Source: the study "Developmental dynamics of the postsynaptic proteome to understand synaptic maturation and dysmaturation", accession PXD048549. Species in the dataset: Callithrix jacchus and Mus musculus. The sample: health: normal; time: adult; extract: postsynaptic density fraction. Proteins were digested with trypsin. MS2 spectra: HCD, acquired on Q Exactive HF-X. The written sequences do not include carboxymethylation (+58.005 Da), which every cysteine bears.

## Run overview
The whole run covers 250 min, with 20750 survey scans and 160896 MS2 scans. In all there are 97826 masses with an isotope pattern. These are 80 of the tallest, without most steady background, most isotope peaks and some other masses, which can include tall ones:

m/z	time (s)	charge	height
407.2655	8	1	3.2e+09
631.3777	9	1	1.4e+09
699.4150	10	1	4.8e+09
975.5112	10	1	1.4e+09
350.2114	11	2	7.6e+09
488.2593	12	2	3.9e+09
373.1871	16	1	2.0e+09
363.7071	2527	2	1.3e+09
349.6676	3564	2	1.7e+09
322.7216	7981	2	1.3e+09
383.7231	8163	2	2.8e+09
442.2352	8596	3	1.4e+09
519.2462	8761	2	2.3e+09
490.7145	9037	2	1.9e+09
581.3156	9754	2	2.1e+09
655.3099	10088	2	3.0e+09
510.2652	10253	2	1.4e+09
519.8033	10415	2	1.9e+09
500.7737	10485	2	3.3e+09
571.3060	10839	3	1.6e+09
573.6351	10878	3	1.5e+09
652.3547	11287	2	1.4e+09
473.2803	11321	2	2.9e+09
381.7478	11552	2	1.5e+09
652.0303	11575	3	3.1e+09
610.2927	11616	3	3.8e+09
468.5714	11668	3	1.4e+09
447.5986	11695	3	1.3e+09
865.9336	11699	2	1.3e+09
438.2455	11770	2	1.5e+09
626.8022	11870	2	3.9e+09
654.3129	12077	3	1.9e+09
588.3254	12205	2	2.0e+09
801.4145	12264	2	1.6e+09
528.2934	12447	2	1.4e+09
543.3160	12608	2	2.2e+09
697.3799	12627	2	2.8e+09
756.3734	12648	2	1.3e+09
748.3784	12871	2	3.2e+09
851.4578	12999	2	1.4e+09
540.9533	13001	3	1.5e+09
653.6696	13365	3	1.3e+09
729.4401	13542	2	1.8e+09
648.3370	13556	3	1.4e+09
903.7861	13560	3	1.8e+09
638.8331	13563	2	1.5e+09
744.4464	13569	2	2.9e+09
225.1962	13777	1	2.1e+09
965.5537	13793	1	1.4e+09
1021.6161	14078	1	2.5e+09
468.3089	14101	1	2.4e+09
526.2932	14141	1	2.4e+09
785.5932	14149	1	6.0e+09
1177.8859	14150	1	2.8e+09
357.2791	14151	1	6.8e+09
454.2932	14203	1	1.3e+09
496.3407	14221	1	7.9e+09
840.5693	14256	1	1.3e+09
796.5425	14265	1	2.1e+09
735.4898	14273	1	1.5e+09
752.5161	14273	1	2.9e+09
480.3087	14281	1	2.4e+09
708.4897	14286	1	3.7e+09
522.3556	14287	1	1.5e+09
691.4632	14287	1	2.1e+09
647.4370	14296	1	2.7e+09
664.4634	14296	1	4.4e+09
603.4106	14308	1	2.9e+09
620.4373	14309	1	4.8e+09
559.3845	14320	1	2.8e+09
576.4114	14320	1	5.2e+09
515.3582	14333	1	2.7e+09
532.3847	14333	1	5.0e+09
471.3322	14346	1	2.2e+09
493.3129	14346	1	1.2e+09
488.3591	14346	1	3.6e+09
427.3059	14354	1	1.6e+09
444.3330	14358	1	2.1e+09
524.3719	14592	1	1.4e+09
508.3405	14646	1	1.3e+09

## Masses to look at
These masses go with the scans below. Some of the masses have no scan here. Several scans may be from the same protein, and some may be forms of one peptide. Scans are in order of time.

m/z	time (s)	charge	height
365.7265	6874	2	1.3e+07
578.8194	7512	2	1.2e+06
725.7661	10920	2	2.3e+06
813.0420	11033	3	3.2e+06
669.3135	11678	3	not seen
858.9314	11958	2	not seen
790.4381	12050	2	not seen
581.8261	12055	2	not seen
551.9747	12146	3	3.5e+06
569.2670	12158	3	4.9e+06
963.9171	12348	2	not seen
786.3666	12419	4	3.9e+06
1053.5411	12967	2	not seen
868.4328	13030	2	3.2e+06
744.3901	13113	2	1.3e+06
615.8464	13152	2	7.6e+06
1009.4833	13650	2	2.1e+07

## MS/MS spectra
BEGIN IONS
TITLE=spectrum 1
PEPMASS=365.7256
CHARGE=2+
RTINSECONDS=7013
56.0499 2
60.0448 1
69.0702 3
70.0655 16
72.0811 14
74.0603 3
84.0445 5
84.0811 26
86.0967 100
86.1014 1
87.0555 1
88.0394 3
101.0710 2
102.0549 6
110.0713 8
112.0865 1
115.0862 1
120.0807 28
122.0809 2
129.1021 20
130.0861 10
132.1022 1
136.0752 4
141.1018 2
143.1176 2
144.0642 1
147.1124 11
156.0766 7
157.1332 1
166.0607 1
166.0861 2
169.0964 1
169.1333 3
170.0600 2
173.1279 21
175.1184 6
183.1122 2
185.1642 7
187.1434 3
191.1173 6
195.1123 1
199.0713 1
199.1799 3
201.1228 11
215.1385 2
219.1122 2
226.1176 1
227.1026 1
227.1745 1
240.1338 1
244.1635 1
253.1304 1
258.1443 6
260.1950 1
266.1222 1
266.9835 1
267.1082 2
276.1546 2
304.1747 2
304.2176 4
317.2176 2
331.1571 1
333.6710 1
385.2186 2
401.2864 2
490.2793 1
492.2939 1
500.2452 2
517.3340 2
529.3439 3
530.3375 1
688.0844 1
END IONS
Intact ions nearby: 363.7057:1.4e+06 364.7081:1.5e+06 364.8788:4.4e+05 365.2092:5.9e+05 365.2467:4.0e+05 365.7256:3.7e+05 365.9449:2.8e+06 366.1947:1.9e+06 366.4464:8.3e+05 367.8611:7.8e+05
Assignments: none made
Candidates, best first: unknown

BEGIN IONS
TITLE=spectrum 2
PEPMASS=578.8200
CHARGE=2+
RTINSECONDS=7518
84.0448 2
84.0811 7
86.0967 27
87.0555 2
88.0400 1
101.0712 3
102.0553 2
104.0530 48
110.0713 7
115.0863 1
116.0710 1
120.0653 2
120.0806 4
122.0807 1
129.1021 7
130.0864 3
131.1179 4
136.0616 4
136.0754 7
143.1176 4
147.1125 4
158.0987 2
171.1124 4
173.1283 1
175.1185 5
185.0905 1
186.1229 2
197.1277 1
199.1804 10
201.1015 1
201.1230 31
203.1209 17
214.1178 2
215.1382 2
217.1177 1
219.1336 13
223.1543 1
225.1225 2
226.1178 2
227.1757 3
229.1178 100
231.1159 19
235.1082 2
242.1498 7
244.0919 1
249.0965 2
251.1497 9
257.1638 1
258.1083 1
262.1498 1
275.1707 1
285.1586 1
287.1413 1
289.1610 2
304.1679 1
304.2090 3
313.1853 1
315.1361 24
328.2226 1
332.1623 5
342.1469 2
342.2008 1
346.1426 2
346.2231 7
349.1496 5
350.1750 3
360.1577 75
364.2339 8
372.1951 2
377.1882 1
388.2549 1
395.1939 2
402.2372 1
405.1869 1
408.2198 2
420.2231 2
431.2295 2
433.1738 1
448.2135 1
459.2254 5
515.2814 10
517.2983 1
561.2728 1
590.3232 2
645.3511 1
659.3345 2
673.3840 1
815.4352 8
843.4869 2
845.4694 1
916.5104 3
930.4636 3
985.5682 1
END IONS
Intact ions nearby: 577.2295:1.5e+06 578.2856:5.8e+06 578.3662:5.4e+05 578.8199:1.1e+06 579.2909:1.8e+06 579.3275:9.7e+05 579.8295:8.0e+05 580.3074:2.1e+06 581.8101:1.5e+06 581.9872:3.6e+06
Assignments: 84.04 imm(Q-NH3) | 86.10 imm(L/I) | 88.04 imm(D) | 101.07 imm(Q) | 175.12 y1 | 199.18 a2 | 227.18 b2 | 262.15 y2 | 342.20 b3 | 408.22 y7 2+ | 590.32 y5 | 815.44 y7 | 930.46 y8
Candidates, best first:
* LIDPQTQVSR	90%
Protein: DCC-interacting protein 13-beta (APPL2, F7E975)

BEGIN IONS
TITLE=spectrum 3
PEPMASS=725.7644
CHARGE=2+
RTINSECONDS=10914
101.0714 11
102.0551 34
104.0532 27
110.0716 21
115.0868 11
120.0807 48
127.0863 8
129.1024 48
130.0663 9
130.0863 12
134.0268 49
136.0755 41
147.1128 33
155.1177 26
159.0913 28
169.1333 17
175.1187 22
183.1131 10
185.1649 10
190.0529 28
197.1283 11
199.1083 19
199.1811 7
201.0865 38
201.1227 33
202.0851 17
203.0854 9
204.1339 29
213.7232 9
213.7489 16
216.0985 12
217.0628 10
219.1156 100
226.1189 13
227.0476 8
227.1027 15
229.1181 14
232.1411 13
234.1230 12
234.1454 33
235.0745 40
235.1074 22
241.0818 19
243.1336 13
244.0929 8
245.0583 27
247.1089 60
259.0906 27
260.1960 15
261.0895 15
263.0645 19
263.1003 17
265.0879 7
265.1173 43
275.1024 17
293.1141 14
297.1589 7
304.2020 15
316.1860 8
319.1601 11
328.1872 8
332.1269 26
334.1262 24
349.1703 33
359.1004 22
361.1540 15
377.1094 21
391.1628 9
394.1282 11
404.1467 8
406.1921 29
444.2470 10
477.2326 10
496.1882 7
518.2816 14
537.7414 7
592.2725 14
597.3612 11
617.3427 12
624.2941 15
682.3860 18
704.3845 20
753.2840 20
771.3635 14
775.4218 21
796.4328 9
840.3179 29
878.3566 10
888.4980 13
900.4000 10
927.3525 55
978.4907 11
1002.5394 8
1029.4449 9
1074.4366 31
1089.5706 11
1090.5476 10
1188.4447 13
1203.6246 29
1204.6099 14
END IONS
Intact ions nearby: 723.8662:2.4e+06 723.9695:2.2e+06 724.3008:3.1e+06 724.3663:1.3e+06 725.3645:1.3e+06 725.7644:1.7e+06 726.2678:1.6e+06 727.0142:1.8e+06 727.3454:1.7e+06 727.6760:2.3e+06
Assignments: 120.08 imm(F) | 129.10 y1-H2O | 130.09 y1-NH3 | 134.03 a1 | 147.11 y1 | 159.09 imm(W) | 204.13 y2 | 235.07 a2 | 245.06 b2-H2O | 263.06 b2 | 319.16 y3 | 359.10 b3-H2O | 377.11 b3 | 406.19 y4 | 592.27 y5 | 753.28 y6 | 840.32 y7 | 927.35 y8 | 1188.44 y10
Candidates, best first:
* CTNFSSCWSDGK	99%
Protein: Microtubule-actin cross-linking factor 1 isoform a (MACF1, U3FUT6)
Looks chimeric with: M(+15.99)VNSNLASVEELK, charge 2, m/z 725.37; its peaks: 247.11 b2 | 260.20 y2 | 361.15 b3 | 518.28 y4 | 704.38 y6 | 775.42 y7 | 888.50 y8 | 1002.54 y9 | 1089.57 y10 | 1203.62 y11

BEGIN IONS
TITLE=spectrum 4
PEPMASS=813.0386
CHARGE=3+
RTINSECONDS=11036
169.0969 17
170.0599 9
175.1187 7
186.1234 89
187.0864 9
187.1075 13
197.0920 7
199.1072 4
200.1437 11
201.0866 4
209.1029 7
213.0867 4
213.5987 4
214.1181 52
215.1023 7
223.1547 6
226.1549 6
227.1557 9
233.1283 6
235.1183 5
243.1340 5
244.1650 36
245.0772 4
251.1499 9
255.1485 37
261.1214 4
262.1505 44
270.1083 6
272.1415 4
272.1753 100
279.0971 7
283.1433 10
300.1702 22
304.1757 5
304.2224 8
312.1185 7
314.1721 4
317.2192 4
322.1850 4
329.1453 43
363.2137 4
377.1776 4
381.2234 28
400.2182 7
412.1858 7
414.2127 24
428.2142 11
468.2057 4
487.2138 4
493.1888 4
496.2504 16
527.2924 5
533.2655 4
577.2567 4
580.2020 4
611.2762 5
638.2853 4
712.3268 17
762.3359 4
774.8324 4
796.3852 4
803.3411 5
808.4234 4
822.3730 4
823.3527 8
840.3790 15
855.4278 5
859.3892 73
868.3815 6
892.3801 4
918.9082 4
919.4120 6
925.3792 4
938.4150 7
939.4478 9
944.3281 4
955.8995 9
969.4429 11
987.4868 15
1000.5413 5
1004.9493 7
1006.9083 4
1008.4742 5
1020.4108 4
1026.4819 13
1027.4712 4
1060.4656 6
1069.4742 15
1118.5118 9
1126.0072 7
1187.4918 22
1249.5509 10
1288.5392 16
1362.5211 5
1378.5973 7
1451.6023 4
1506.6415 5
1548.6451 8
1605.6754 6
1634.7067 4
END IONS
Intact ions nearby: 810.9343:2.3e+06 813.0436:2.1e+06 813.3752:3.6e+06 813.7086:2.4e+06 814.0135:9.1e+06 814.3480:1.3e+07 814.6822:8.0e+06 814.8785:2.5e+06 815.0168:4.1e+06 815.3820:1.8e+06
Assignments: 175.12 y1 | 262.15 y2 | 272.18 a2 | 300.17 b2 | 314.17 int(IEA) | 329.15 int(QAE) | 377.18 y3 | 414.21 int(MKPG) | 487.21 int(TQQE) | 577.26 y5 | 762.34 y7 | 859.39 y8 | 868.38 y15 2+ | 918.91 y16 2+ | 919.41 y16 2+ isotope | 969.44 y17 2+ | 987.49 y9 | 1004.95 y18 2+ | 1060.47 y19-H2O 2+ | 1069.47 y19 2+ | 1118.51 y10 | 1126.01 y20 2+ | 1249.55 y11 | 1378.60 y12 | 1506.64 y13 | 1634.71 y14
Candidates, best first:
* WIEATTTQQEMMKPGQAEDSR	99%
Protein: Microtubule-actin cross-linking factor 1 isoform a (MACF1, U3FUT6)

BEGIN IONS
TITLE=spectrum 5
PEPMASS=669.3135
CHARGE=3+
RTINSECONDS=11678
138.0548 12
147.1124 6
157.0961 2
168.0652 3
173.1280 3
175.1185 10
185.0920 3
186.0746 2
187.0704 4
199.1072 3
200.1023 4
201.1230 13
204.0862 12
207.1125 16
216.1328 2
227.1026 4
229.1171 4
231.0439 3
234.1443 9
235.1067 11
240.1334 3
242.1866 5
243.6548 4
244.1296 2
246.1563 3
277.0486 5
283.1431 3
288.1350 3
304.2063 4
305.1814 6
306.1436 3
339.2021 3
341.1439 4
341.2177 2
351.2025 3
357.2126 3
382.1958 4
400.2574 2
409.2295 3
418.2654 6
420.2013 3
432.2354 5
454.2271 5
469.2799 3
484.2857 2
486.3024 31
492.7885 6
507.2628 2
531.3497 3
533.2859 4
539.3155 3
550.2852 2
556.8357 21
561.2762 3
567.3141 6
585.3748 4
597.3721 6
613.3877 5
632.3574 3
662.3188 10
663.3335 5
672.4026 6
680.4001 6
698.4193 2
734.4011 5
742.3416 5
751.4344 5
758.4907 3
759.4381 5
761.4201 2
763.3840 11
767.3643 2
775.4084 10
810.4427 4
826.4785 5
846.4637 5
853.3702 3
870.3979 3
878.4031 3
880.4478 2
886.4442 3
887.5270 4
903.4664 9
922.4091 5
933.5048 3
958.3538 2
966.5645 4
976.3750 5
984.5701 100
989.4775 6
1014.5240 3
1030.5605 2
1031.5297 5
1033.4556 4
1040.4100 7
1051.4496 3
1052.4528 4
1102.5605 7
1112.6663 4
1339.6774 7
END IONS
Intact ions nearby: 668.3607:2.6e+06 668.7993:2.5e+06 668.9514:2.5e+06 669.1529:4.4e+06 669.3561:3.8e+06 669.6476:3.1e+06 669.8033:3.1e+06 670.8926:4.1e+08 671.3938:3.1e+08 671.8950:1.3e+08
Assignments: 175.12 y1 | 243.65 y4 2+ | 277.05 b2 | 469.28 y4-NH3 | 486.30 y4 | 507.26 y10-NH3 2+ | 550.29 y11-H2O 2+ | 585.37 y5 | 672.40 y6 | 759.44 y7 | 846.46 y8 | 933.50 y9 | 958.35 b8-H2O | 976.38 b8 | 1030.56 y10
Candidates, best first:
* CDSFLHQSPSSSSVPTLR	90%
Protein: Microtubule-actin cross-linking factor 1 isoform a (MACF1, U3FUT6)
Looks chimeric with: AYAQQLTEWAR, charge 2, m/z 668.84; its peaks: 235.11 b2 | 246.16 y2 | 306.14 b3 | 432.24 y3 | 561.28 y4 | 775.41 y6 | 903.47 y7 | 1031.53 y8 | 1102.56 y9

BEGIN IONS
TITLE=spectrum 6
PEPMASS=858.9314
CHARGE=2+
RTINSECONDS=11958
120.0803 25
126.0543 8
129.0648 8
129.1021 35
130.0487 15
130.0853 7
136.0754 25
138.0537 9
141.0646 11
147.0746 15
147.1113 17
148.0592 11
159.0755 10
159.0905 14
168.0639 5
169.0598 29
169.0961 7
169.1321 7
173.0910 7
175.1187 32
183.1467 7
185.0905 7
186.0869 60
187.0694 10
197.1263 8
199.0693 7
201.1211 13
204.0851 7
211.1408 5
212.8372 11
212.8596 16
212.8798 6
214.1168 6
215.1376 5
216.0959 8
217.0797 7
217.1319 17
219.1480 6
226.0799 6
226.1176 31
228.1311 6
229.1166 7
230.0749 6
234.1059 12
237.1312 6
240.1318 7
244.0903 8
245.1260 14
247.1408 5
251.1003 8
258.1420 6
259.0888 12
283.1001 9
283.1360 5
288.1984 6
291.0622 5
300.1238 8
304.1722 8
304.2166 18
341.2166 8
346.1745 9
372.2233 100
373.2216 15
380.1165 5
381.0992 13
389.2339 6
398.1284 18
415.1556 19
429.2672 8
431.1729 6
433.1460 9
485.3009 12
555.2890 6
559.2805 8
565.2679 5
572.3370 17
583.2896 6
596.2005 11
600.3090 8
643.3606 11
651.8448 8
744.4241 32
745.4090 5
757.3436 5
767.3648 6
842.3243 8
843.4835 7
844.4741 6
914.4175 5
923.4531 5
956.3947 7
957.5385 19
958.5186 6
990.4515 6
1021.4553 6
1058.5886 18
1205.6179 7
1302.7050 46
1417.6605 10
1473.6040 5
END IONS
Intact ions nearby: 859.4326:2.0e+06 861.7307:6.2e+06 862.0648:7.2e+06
Assignments: 120.08 imm(F) | 129.10 y1-H2O | 130.09 y1-NH3 | 147.11 y1 | 169.06 b2-NH3 | 186.09 b2 | 258.14 y2-NH3 | 283.10 b3-NH3 | 346.17 int(PFT) | 372.22 y3 | 398.13 b4-NH3 | 415.16 b4 | 485.30 y4 | 572.34 y5 | 651.84 y12 2+ | 744.42 y7 | 843.48 y8 | 956.39 b9-NH3 | 957.54 y9 | 1058.59 y10 | 1302.71 y12
Candidates, best first:
* GQNDPFTNVTASLPQK	99%
Protein: Rab11 family-interacting protein 2 (RAB11FIP2, F7H3B2)

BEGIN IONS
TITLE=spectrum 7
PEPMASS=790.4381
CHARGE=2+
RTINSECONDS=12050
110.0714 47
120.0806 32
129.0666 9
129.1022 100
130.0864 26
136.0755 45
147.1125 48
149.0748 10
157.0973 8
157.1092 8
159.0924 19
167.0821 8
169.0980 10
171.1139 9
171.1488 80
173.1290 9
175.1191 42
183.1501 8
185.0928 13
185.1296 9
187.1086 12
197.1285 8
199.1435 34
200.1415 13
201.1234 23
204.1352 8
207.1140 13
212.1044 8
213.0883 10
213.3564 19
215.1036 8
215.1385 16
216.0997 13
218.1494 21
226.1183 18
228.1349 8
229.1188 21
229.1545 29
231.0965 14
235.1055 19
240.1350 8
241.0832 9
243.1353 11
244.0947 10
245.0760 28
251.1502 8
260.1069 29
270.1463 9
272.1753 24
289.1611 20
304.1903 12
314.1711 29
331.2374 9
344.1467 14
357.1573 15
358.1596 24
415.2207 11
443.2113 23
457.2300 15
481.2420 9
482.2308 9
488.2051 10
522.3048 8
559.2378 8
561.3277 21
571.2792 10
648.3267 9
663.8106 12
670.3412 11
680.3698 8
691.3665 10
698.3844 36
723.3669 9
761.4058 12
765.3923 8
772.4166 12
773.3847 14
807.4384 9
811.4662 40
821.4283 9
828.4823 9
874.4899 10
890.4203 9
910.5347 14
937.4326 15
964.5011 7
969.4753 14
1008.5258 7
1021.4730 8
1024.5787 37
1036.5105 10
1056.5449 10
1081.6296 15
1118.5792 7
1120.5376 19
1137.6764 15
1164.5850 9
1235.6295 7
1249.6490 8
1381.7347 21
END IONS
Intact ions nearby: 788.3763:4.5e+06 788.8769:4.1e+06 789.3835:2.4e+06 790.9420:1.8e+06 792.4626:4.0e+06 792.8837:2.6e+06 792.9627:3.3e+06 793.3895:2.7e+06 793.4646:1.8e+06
Assignments: 110.07 imm(H) | 129.10 y1-H2O | 130.09 y1-NH3 | 147.11 y1 | 171.15 a2 | 199.14 b2 | 200.14 y2-H2O | 201.12 y2-NH3 | 218.15 y2 | 314.17 b3 | 331.24 y3 | 344.15 int(VDE) | 358.16 int(DEL) | 415.22 a4 | 443.21 b4 | 457.23 int(VDEL) | 481.24 int(LHTE) | 561.33 y5 | 670.34 b6 | 680.37 y6-H2O | 691.37 y12 2+ | 698.38 y6 | 811.47 y7 | 910.53 y8 | 1024.58 y9 | 1137.68 y10 | 1249.65 b11 | 1381.73 y12
Candidates, best first:
* VVDELNVLHTELAK	99%
Protein: DCC-interacting protein 13-beta (APPL2, F7E975)

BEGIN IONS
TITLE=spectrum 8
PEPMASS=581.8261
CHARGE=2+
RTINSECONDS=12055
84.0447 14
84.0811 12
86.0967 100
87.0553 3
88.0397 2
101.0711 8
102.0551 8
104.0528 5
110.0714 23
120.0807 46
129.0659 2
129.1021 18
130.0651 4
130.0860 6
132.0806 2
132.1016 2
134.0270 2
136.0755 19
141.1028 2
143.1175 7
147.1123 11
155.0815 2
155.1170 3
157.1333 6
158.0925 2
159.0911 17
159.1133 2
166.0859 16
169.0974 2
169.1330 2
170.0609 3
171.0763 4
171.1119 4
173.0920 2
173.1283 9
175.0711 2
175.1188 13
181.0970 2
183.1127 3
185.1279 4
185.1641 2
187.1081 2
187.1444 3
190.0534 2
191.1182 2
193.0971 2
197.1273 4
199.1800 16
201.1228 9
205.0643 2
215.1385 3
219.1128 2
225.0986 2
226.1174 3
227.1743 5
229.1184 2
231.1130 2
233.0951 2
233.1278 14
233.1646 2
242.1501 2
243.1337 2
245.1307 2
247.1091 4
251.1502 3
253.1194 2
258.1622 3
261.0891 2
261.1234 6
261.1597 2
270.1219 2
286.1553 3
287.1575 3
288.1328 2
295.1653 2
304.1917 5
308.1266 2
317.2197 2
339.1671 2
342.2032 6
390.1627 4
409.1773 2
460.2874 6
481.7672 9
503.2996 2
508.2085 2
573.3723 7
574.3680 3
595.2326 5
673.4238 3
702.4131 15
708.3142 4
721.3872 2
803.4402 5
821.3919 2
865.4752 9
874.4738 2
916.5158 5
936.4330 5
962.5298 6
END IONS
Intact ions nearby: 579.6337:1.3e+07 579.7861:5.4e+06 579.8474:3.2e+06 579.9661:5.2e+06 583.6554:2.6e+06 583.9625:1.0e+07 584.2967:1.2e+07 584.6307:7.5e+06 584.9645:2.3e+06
Assignments: 84.04 imm(E-H2O) | 86.10 imm(L/I) | 102.06 imm(E) | 136.08 imm(Y) | 158.09 y1-NH3 | 173.13 a2 | 175.12 y1 | 183.11 b2-H2O | 201.12 b2 | 390.16 int(PYE) | 460.29 y4 | 481.77 y8 2+ | 573.37 y5 | 702.41 y6 | 865.48 y7 | 962.53 y8
Candidates, best first:
* LSPYELTALR	99%
Protein: Microtubule-actin cross-linking factor 1 isoform a (MACF1, U3FUT6)

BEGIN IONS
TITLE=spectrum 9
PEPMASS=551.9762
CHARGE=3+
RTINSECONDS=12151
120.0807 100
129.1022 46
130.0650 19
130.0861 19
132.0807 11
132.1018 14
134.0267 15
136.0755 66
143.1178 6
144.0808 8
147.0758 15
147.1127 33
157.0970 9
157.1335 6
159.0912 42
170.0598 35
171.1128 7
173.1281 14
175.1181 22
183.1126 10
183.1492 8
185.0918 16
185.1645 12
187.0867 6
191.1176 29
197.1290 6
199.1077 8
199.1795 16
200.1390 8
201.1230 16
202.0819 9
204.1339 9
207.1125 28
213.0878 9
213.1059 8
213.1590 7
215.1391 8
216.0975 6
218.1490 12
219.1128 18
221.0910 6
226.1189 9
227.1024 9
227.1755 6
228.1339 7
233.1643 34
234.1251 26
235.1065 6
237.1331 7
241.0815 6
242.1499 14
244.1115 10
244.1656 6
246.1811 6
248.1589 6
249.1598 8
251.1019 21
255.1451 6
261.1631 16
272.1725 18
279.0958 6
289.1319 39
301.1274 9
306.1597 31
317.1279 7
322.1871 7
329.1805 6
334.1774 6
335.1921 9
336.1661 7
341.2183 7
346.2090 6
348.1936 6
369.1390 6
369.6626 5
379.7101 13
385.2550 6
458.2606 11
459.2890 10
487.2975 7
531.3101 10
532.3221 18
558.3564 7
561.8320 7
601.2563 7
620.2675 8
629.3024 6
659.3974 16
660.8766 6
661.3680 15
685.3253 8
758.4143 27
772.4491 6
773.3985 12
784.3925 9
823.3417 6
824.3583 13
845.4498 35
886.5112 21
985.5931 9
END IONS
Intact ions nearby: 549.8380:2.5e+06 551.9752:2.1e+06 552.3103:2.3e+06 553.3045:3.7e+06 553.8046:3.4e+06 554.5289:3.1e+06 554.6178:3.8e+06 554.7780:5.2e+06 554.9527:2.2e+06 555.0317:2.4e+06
Assignments: 120.08 imm(F) | 129.10 y1-H2O | 130.09 y1-NH3 | 147.11 y1 | 159.09 imm(W) | 200.14 y2-H2O | 201.12 y2-NH3 | 218.15 y2 | 306.16 a2 | 329.18 y3-NH3 | 336.17 int(PTH) | 341.22 int(VLQ) | 346.21 y3 | 459.29 y4 | 558.36 y5 | 561.83 y10 2+ | 659.40 y6 | 660.88 y12 2+ | 886.51 y8 | 985.59 y9
Candidates, best first:
* WFPTHVQVTVLQAK	99%
Protein: Rab11 family-interacting protein 2 (RAB11FIP2, F7H3B2)

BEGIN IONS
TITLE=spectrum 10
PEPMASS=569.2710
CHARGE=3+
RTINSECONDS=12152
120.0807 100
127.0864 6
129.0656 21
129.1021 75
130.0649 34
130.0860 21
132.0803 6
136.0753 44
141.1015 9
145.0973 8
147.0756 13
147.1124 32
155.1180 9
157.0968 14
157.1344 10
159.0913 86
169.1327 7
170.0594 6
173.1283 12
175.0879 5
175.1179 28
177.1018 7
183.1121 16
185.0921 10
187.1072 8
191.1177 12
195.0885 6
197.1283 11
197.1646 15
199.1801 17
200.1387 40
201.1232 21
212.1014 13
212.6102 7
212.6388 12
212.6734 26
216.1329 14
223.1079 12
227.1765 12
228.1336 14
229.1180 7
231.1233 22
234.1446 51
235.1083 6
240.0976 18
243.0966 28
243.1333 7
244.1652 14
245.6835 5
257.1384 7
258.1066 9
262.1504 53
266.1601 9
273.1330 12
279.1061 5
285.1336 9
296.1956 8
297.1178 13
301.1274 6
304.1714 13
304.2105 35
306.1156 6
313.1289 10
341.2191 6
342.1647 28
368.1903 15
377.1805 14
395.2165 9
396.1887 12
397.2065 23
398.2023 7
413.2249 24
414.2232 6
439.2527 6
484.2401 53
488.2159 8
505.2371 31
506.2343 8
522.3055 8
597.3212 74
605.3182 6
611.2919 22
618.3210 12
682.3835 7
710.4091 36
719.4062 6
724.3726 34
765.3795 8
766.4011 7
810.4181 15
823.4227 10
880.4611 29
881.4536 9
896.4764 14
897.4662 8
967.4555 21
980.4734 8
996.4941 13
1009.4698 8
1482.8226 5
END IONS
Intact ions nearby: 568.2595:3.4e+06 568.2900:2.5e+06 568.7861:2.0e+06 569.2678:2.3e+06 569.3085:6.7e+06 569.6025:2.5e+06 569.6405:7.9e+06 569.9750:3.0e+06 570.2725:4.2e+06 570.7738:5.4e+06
Assignments: 120.08 imm(F) | 175.12 y1 | 200.14 a2 | 228.13 b2 | 262.15 y2 | 377.18 y3 | 396.19 b4-NH3 | 488.22 y4-NH3 | 505.24 y4 | 618.32 y5 | 765.38 y6 | 1009.47 y8
Candidates, best first:
* NLQGHFEDFLQDSR	95%
Protein: Microtubule-actin cross-linking factor 1 isoform a (MACF1, U3FUT6)

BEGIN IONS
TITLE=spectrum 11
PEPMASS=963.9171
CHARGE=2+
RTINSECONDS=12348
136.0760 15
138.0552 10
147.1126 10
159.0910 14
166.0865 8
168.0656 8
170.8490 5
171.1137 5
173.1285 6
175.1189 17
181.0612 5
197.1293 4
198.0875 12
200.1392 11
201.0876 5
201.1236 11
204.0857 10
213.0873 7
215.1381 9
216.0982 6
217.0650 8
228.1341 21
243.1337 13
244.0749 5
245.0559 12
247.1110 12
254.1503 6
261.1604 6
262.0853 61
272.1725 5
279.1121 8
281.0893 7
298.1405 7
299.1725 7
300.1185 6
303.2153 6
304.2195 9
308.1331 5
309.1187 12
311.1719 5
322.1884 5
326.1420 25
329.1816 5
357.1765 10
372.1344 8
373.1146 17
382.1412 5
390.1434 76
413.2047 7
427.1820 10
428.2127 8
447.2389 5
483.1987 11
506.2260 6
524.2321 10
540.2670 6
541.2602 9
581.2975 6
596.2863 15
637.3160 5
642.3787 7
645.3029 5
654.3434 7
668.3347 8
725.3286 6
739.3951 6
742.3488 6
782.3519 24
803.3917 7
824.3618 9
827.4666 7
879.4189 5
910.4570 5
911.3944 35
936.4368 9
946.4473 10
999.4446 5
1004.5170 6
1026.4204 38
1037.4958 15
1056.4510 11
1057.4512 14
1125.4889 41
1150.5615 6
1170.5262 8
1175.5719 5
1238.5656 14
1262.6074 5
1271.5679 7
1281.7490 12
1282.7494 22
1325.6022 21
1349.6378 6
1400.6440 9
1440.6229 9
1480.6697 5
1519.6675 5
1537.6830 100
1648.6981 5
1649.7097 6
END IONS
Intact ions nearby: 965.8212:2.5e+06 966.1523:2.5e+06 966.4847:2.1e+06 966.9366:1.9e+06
Assignments: 173.13 int(SI-CO) | 175.12 y1 | 198.09 b2-CH4SO | 201.12 int(SI) | 213.09 int(PD) | 215.14 int(EL-CO) | 243.13 int(EL) | 244.07 b2-H2O | 245.06 b2-NH3 | 262.09 b2 | 300.12 int(PDS) | 322.19 y2 | 372.13 b3-H2O | 373.11 b3-NH3 | 390.14 b3 | 413.20 int(PDSI) | 483.20 y3 | 596.29 y4 | 725.33 y5 | 782.35 y6 | 824.36 y14-H2O 2+ | 911.39 y7 | 1026.42 y8 | 1125.49 y9 | 1238.57 y10 | 1325.60 y11 | 1440.62 y12 | 1519.67 y13-H2O | 1537.68 y13
Candidates, best first:
* M(+15.99)NQPDSIVDEGELCFR	99%
Protein: Rab11 family-interacting protein 2 (RAB11FIP2, F7H3B2)

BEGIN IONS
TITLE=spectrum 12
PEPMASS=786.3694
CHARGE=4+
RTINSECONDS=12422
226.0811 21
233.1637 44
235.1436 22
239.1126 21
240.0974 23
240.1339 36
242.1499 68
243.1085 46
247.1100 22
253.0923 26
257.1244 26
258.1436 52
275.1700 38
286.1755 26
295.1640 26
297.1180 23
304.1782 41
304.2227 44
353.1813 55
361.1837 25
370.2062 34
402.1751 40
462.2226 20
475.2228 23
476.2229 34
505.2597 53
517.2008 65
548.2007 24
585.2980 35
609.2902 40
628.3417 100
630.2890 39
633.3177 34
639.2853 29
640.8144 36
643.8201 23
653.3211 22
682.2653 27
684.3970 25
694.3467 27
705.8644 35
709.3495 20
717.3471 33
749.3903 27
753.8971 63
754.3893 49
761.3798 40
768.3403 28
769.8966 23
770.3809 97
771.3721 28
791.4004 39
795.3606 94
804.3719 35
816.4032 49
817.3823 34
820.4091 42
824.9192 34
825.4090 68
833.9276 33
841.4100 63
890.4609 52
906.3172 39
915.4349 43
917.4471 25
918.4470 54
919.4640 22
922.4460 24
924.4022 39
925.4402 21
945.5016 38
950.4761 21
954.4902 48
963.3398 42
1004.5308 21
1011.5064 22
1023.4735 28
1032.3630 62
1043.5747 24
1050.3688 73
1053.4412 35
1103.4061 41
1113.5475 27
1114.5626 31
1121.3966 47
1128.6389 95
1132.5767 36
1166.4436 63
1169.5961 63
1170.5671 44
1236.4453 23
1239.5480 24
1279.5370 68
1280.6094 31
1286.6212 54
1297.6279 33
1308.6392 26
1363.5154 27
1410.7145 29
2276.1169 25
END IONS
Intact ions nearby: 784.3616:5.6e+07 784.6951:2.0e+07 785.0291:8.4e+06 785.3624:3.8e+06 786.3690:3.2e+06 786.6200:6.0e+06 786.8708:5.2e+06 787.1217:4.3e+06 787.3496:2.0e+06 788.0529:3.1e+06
Assignments: 247.11 b2-H2O | 258.14 y2-NH3 | 275.17 y2 | 370.21 int(QLQ) | 402.18 b3 | 505.26 y4 | 517.20 b4 | 585.30 y10 2+ | 630.29 b5 | 633.32 y5 | 640.81 y11-NH3 2+ | 682.27 b12 2+ | 705.86 y12 2+ | 761.38 y13-NH3 2+ | 769.90 y13 2+ | 770.38 y6 | 824.92 y14-H2O 2+ | 825.41 y14-NH3 2+ | 833.93 y14 2+ | 841.41 y7 | 890.46 y15 2+ | 906.32 b7 | 945.50 y16-H2O 2+ | 954.49 y8 | 963.34 b8 | 1011.51 y17 2+ | 1032.36 b9-H2O | 1050.37 b9 | 1103.41 b10-H2O | 1121.40 b10 | 1169.60 y10 | 1280.61 y11-NH3 | 1297.63 y11 | 1363.52 b12 | 1410.71 y12
Candidates, best first:
* TYHDLCDGSANQLQQLQSQLAHQTEQK	99%
Protein: Microtubule-actin cross-linking factor 1 isoform a (MACF1, U3FUT6)

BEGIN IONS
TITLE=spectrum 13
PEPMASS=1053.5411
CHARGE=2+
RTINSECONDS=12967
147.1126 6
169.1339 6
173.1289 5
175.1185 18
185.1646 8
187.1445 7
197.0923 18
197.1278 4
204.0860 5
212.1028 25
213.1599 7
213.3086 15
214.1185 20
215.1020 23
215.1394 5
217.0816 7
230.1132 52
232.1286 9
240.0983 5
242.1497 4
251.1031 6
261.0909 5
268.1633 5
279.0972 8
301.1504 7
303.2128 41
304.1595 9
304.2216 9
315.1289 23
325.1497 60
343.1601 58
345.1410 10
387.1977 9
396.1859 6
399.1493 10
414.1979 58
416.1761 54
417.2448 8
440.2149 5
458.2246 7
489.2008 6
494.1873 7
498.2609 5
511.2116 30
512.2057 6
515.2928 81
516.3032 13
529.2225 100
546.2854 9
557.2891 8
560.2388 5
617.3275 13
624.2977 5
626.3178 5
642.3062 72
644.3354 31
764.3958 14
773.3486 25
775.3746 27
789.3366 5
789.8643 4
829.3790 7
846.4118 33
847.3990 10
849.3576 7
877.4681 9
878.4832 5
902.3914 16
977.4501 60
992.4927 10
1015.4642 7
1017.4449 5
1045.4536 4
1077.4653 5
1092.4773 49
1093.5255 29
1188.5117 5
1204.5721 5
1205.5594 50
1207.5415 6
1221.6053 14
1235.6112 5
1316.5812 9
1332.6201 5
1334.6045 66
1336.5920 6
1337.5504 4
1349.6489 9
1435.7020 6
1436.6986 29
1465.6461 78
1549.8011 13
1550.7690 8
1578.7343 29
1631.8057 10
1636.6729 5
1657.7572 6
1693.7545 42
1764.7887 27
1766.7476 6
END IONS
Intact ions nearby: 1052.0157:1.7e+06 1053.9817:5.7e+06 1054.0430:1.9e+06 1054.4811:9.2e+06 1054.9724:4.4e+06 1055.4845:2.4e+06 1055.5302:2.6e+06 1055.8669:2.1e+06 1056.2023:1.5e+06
Assignments: 175.12 y1 | 185.16 a2 | 213.16 b2 | 304.16 y2 | 417.24 y3 | 546.29 y4 | 557.29 b5 | 617.33 y5 | 764.40 y6 | 877.47 y7 | 992.49 y8 | 1204.57 y10-NH3 | 1221.61 y10 | 1332.62 y11-NH3 | 1349.65 y11 | 1436.70 y12 | 1549.80 y13
Candidates, best first:
* VLSEQLSQQTDLFAEIER	90%
Protein: Microtubule-actin cross-linking factor 1 isoform a (MACF1, U3FUT6)

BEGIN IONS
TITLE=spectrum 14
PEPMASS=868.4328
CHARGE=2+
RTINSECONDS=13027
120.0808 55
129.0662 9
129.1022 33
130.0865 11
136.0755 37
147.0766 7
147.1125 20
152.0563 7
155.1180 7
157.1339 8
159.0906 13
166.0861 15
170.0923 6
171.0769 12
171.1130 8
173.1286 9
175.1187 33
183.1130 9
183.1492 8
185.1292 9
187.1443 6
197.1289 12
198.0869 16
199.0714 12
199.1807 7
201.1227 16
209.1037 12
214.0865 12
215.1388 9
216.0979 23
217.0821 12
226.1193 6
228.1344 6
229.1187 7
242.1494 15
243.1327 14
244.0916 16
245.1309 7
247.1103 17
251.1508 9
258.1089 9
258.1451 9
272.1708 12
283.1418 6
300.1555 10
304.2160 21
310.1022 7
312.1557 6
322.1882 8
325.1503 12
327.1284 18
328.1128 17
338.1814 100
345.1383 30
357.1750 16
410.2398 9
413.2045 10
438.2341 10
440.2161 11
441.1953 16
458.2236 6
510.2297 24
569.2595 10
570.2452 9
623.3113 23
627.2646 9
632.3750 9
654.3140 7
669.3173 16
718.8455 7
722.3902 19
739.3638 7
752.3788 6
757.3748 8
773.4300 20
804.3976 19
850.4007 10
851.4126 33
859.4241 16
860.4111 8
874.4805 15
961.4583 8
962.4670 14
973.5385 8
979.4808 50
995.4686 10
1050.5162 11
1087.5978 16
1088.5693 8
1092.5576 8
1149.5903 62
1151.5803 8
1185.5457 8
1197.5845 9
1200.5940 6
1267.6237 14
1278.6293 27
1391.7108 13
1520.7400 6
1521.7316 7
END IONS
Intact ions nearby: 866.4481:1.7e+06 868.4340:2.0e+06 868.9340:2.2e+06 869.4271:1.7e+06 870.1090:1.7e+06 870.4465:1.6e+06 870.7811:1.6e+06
Assignments: 136.08 imm(Y) | 171.11 int(GI) | 175.12 y1 | 198.09 b2-H2O | 199.07 b2-NH3 | 201.12 int(EV-CO) | 215.14 int(EL-CO) | 216.10 b2 | 217.08 int(SE) | 229.12 int(EV) | 242.15 int(IQ) | 243.13 int(EL) | 258.11 int(QE) | 300.16 int(LEG) | 327.13 b3-H2O | 328.11 b3-NH3 | 338.18 y2 | 345.14 b3 | 357.18 int(QEV) | 440.22 b4-H2O | 441.20 b4-NH3 | 458.22 b4 | 510.23 y4 | 569.26 b5-H2O | 570.25 b5-NH3 | 623.31 y5 | 627.26 b6-NH3 | 722.39 y6 | 739.36 b7-H2O | 752.38 y13-NH3 2+ | 757.37 b7 | 804.40 y14 2+ | 851.41 y7 | 859.42 precursor-H2O 2+ | 961.46 y8-H2O | 962.47 y8-NH3 | 979.48 y8 | 1092.56 y9 | 1149.59 y10 | 1278.63 y11 | 1391.71 y12 | 1520.74 y13 | 1521.73 y13 isotope
Candidates, best first:
* QSELEGIQEVLGDYR	99%
Protein: Microtubule-actin cross-linking factor 1 isoform a (MACF1, U3FUT6)

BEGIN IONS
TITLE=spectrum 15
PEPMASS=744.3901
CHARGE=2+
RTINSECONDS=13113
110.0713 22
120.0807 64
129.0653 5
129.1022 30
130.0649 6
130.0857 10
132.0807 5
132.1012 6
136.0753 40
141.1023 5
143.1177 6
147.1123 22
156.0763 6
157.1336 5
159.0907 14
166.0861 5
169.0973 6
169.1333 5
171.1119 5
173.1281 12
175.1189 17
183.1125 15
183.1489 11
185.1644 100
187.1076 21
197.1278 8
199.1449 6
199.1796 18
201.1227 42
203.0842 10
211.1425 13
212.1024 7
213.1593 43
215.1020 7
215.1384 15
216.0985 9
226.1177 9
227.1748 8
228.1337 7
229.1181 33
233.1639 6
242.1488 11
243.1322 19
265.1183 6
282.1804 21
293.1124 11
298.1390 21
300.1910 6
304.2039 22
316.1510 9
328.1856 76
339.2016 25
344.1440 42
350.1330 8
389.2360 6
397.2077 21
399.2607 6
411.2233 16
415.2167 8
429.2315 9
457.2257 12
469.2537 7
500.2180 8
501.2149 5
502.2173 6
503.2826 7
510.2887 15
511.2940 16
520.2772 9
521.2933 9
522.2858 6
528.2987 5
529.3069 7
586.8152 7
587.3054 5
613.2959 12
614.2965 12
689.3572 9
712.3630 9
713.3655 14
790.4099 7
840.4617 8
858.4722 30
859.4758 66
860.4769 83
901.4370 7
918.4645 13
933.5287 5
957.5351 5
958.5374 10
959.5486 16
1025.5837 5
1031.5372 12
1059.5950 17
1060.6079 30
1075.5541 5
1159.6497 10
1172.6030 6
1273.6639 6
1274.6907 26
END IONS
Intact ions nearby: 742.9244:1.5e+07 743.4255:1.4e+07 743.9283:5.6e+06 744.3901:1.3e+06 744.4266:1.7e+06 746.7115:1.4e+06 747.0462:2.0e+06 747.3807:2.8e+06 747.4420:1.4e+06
Assignments: 129.10 y1-H2O | 130.09 y1-NH3 | 147.11 y1 | 159.09 imm(W) | 201.12 a2 | 229.12 b2 | 316.15 a3 | 344.14 b3 | 389.24 y3 | 429.23 a4 | 457.23 b4 | 503.28 y4 | 689.36 y5 | 790.41 y6 | 901.44 y7-NH3 | 918.46 y7 | 1031.54 y8
Candidates, best first:
* DLDLIQTWNLEK	99%
Protein: Microtubule-actin cross-linking factor 1 isoform a (MACF1, U3FUT6)

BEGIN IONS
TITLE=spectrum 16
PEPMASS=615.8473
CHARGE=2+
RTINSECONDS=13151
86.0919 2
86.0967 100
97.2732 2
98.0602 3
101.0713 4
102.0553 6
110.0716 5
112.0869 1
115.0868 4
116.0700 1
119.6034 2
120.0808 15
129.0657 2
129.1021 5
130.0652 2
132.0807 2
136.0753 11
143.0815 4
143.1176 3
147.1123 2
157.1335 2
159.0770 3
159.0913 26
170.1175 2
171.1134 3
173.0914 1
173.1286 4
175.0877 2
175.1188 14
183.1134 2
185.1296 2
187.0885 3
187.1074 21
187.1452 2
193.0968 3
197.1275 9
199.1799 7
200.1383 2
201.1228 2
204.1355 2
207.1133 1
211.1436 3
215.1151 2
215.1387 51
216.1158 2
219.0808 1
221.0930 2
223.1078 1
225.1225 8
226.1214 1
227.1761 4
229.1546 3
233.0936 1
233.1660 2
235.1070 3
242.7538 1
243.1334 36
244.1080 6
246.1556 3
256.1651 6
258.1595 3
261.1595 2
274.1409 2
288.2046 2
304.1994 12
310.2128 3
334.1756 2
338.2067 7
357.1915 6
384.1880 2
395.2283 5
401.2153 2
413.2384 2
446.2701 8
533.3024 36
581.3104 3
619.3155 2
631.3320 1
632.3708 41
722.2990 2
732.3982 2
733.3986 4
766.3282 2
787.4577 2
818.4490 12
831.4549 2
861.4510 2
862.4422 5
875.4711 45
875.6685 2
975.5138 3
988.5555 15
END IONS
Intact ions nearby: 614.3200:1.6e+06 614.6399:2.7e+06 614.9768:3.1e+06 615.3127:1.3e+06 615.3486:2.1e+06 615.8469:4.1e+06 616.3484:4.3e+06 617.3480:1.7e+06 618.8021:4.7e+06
Assignments: 86.10 imm(L/I) | 102.06 a1 | 112.09 imm(R-NH3) | 143.12 int(LG-CO) | 157.13 int(LA-CO) | 159.09 imm(W) | 171.11 int(LG) | 173.13 int(SL-CO) | 175.12 y1 | 183.11 int(SL-H2O) | 185.13 int(LA) | 187.11 int(VS) | 199.18 int(LL-CO) | 201.12 int(SL) | 215.14 a2 | 225.12 b2-H2O | 227.18 int(LL) | 243.13 b2 | 244.11 int(GW) | 246.16 y2 | 274.14 int(VSS) | 338.21 b3-H2O | 357.19 int(LGW) | 395.23 b4-H2O | 401.22 y7-NH3 2+ | 413.24 b4 | 446.27 y4 | 533.30 y5 | 581.31 b5-H2O | 632.37 y6 | 818.45 y7 | 875.47 y8 | 988.56 y9
Candidates, best first:
* ELLGWVSSLAR	99%
Protein: Microtubule-actin cross-linking factor 1 isoform a (MACF1, U3FUT6)

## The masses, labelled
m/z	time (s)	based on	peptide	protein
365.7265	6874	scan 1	unassigned	-
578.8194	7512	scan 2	LIDPQTQVSR	APPL2
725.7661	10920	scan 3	CTNFSSCWSDGK	MACF1
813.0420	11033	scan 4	WIEATTTQQEMMKPGQAEDSR	MACF1
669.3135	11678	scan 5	CDSFLHQSPSSSSVPTLR	MACF1
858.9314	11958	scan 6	GQNDPFTNVTASLPQK	RAB11FIP2
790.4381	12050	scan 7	VVDELNVLHTELAK	APPL2
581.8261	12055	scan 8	LSPYELTALR	MACF1
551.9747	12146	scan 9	WFPTHVQVTVLQAK	RAB11FIP2
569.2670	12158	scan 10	NLQGHFEDFLQDSR	MACF1
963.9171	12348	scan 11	M(+15.99)NQPDSIVDEGELCFR	RAB11FIP2
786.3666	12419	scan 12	TYHDLCDGSANQLQQLQSQLAHQTEQK	MACF1
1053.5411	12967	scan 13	VLSEQLSQQTDLFAEIER	MACF1
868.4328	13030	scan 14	QSELEGIQEVLGDYR	MACF1
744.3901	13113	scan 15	DLDLIQTWNLEK	MACF1
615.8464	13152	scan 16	ELLGWVSSLAR	MACF1
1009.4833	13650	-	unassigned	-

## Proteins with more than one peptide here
- Scans 2 and 7: 2 peptides of DCC-interacting protein 13-beta (APPL2, F7E975). These scans cover residues 92-105 and 552-561 of its 670 residues.
- Scans 3, 4, 5, 8, 10, 12, 13, 14, 15 and 16: 10 peptides of Microtubule-actin cross-linking factor 1 isoform a (MACF1, U3FUT6). These scans cover residues 216-227, 968-979, 994-1007, 1117-1134, 1269-1283, 1292-1330, 1435-1445, 1519-1545 and 1626-1635 of its 5441 residues.
- Scans 6, 9 and 11: 3 peptides of Rab11 family-interacting protein 2 (RAB11FIP2, F7H3B2). These scans cover residues 10-23 and 283-314 of its 512 residues.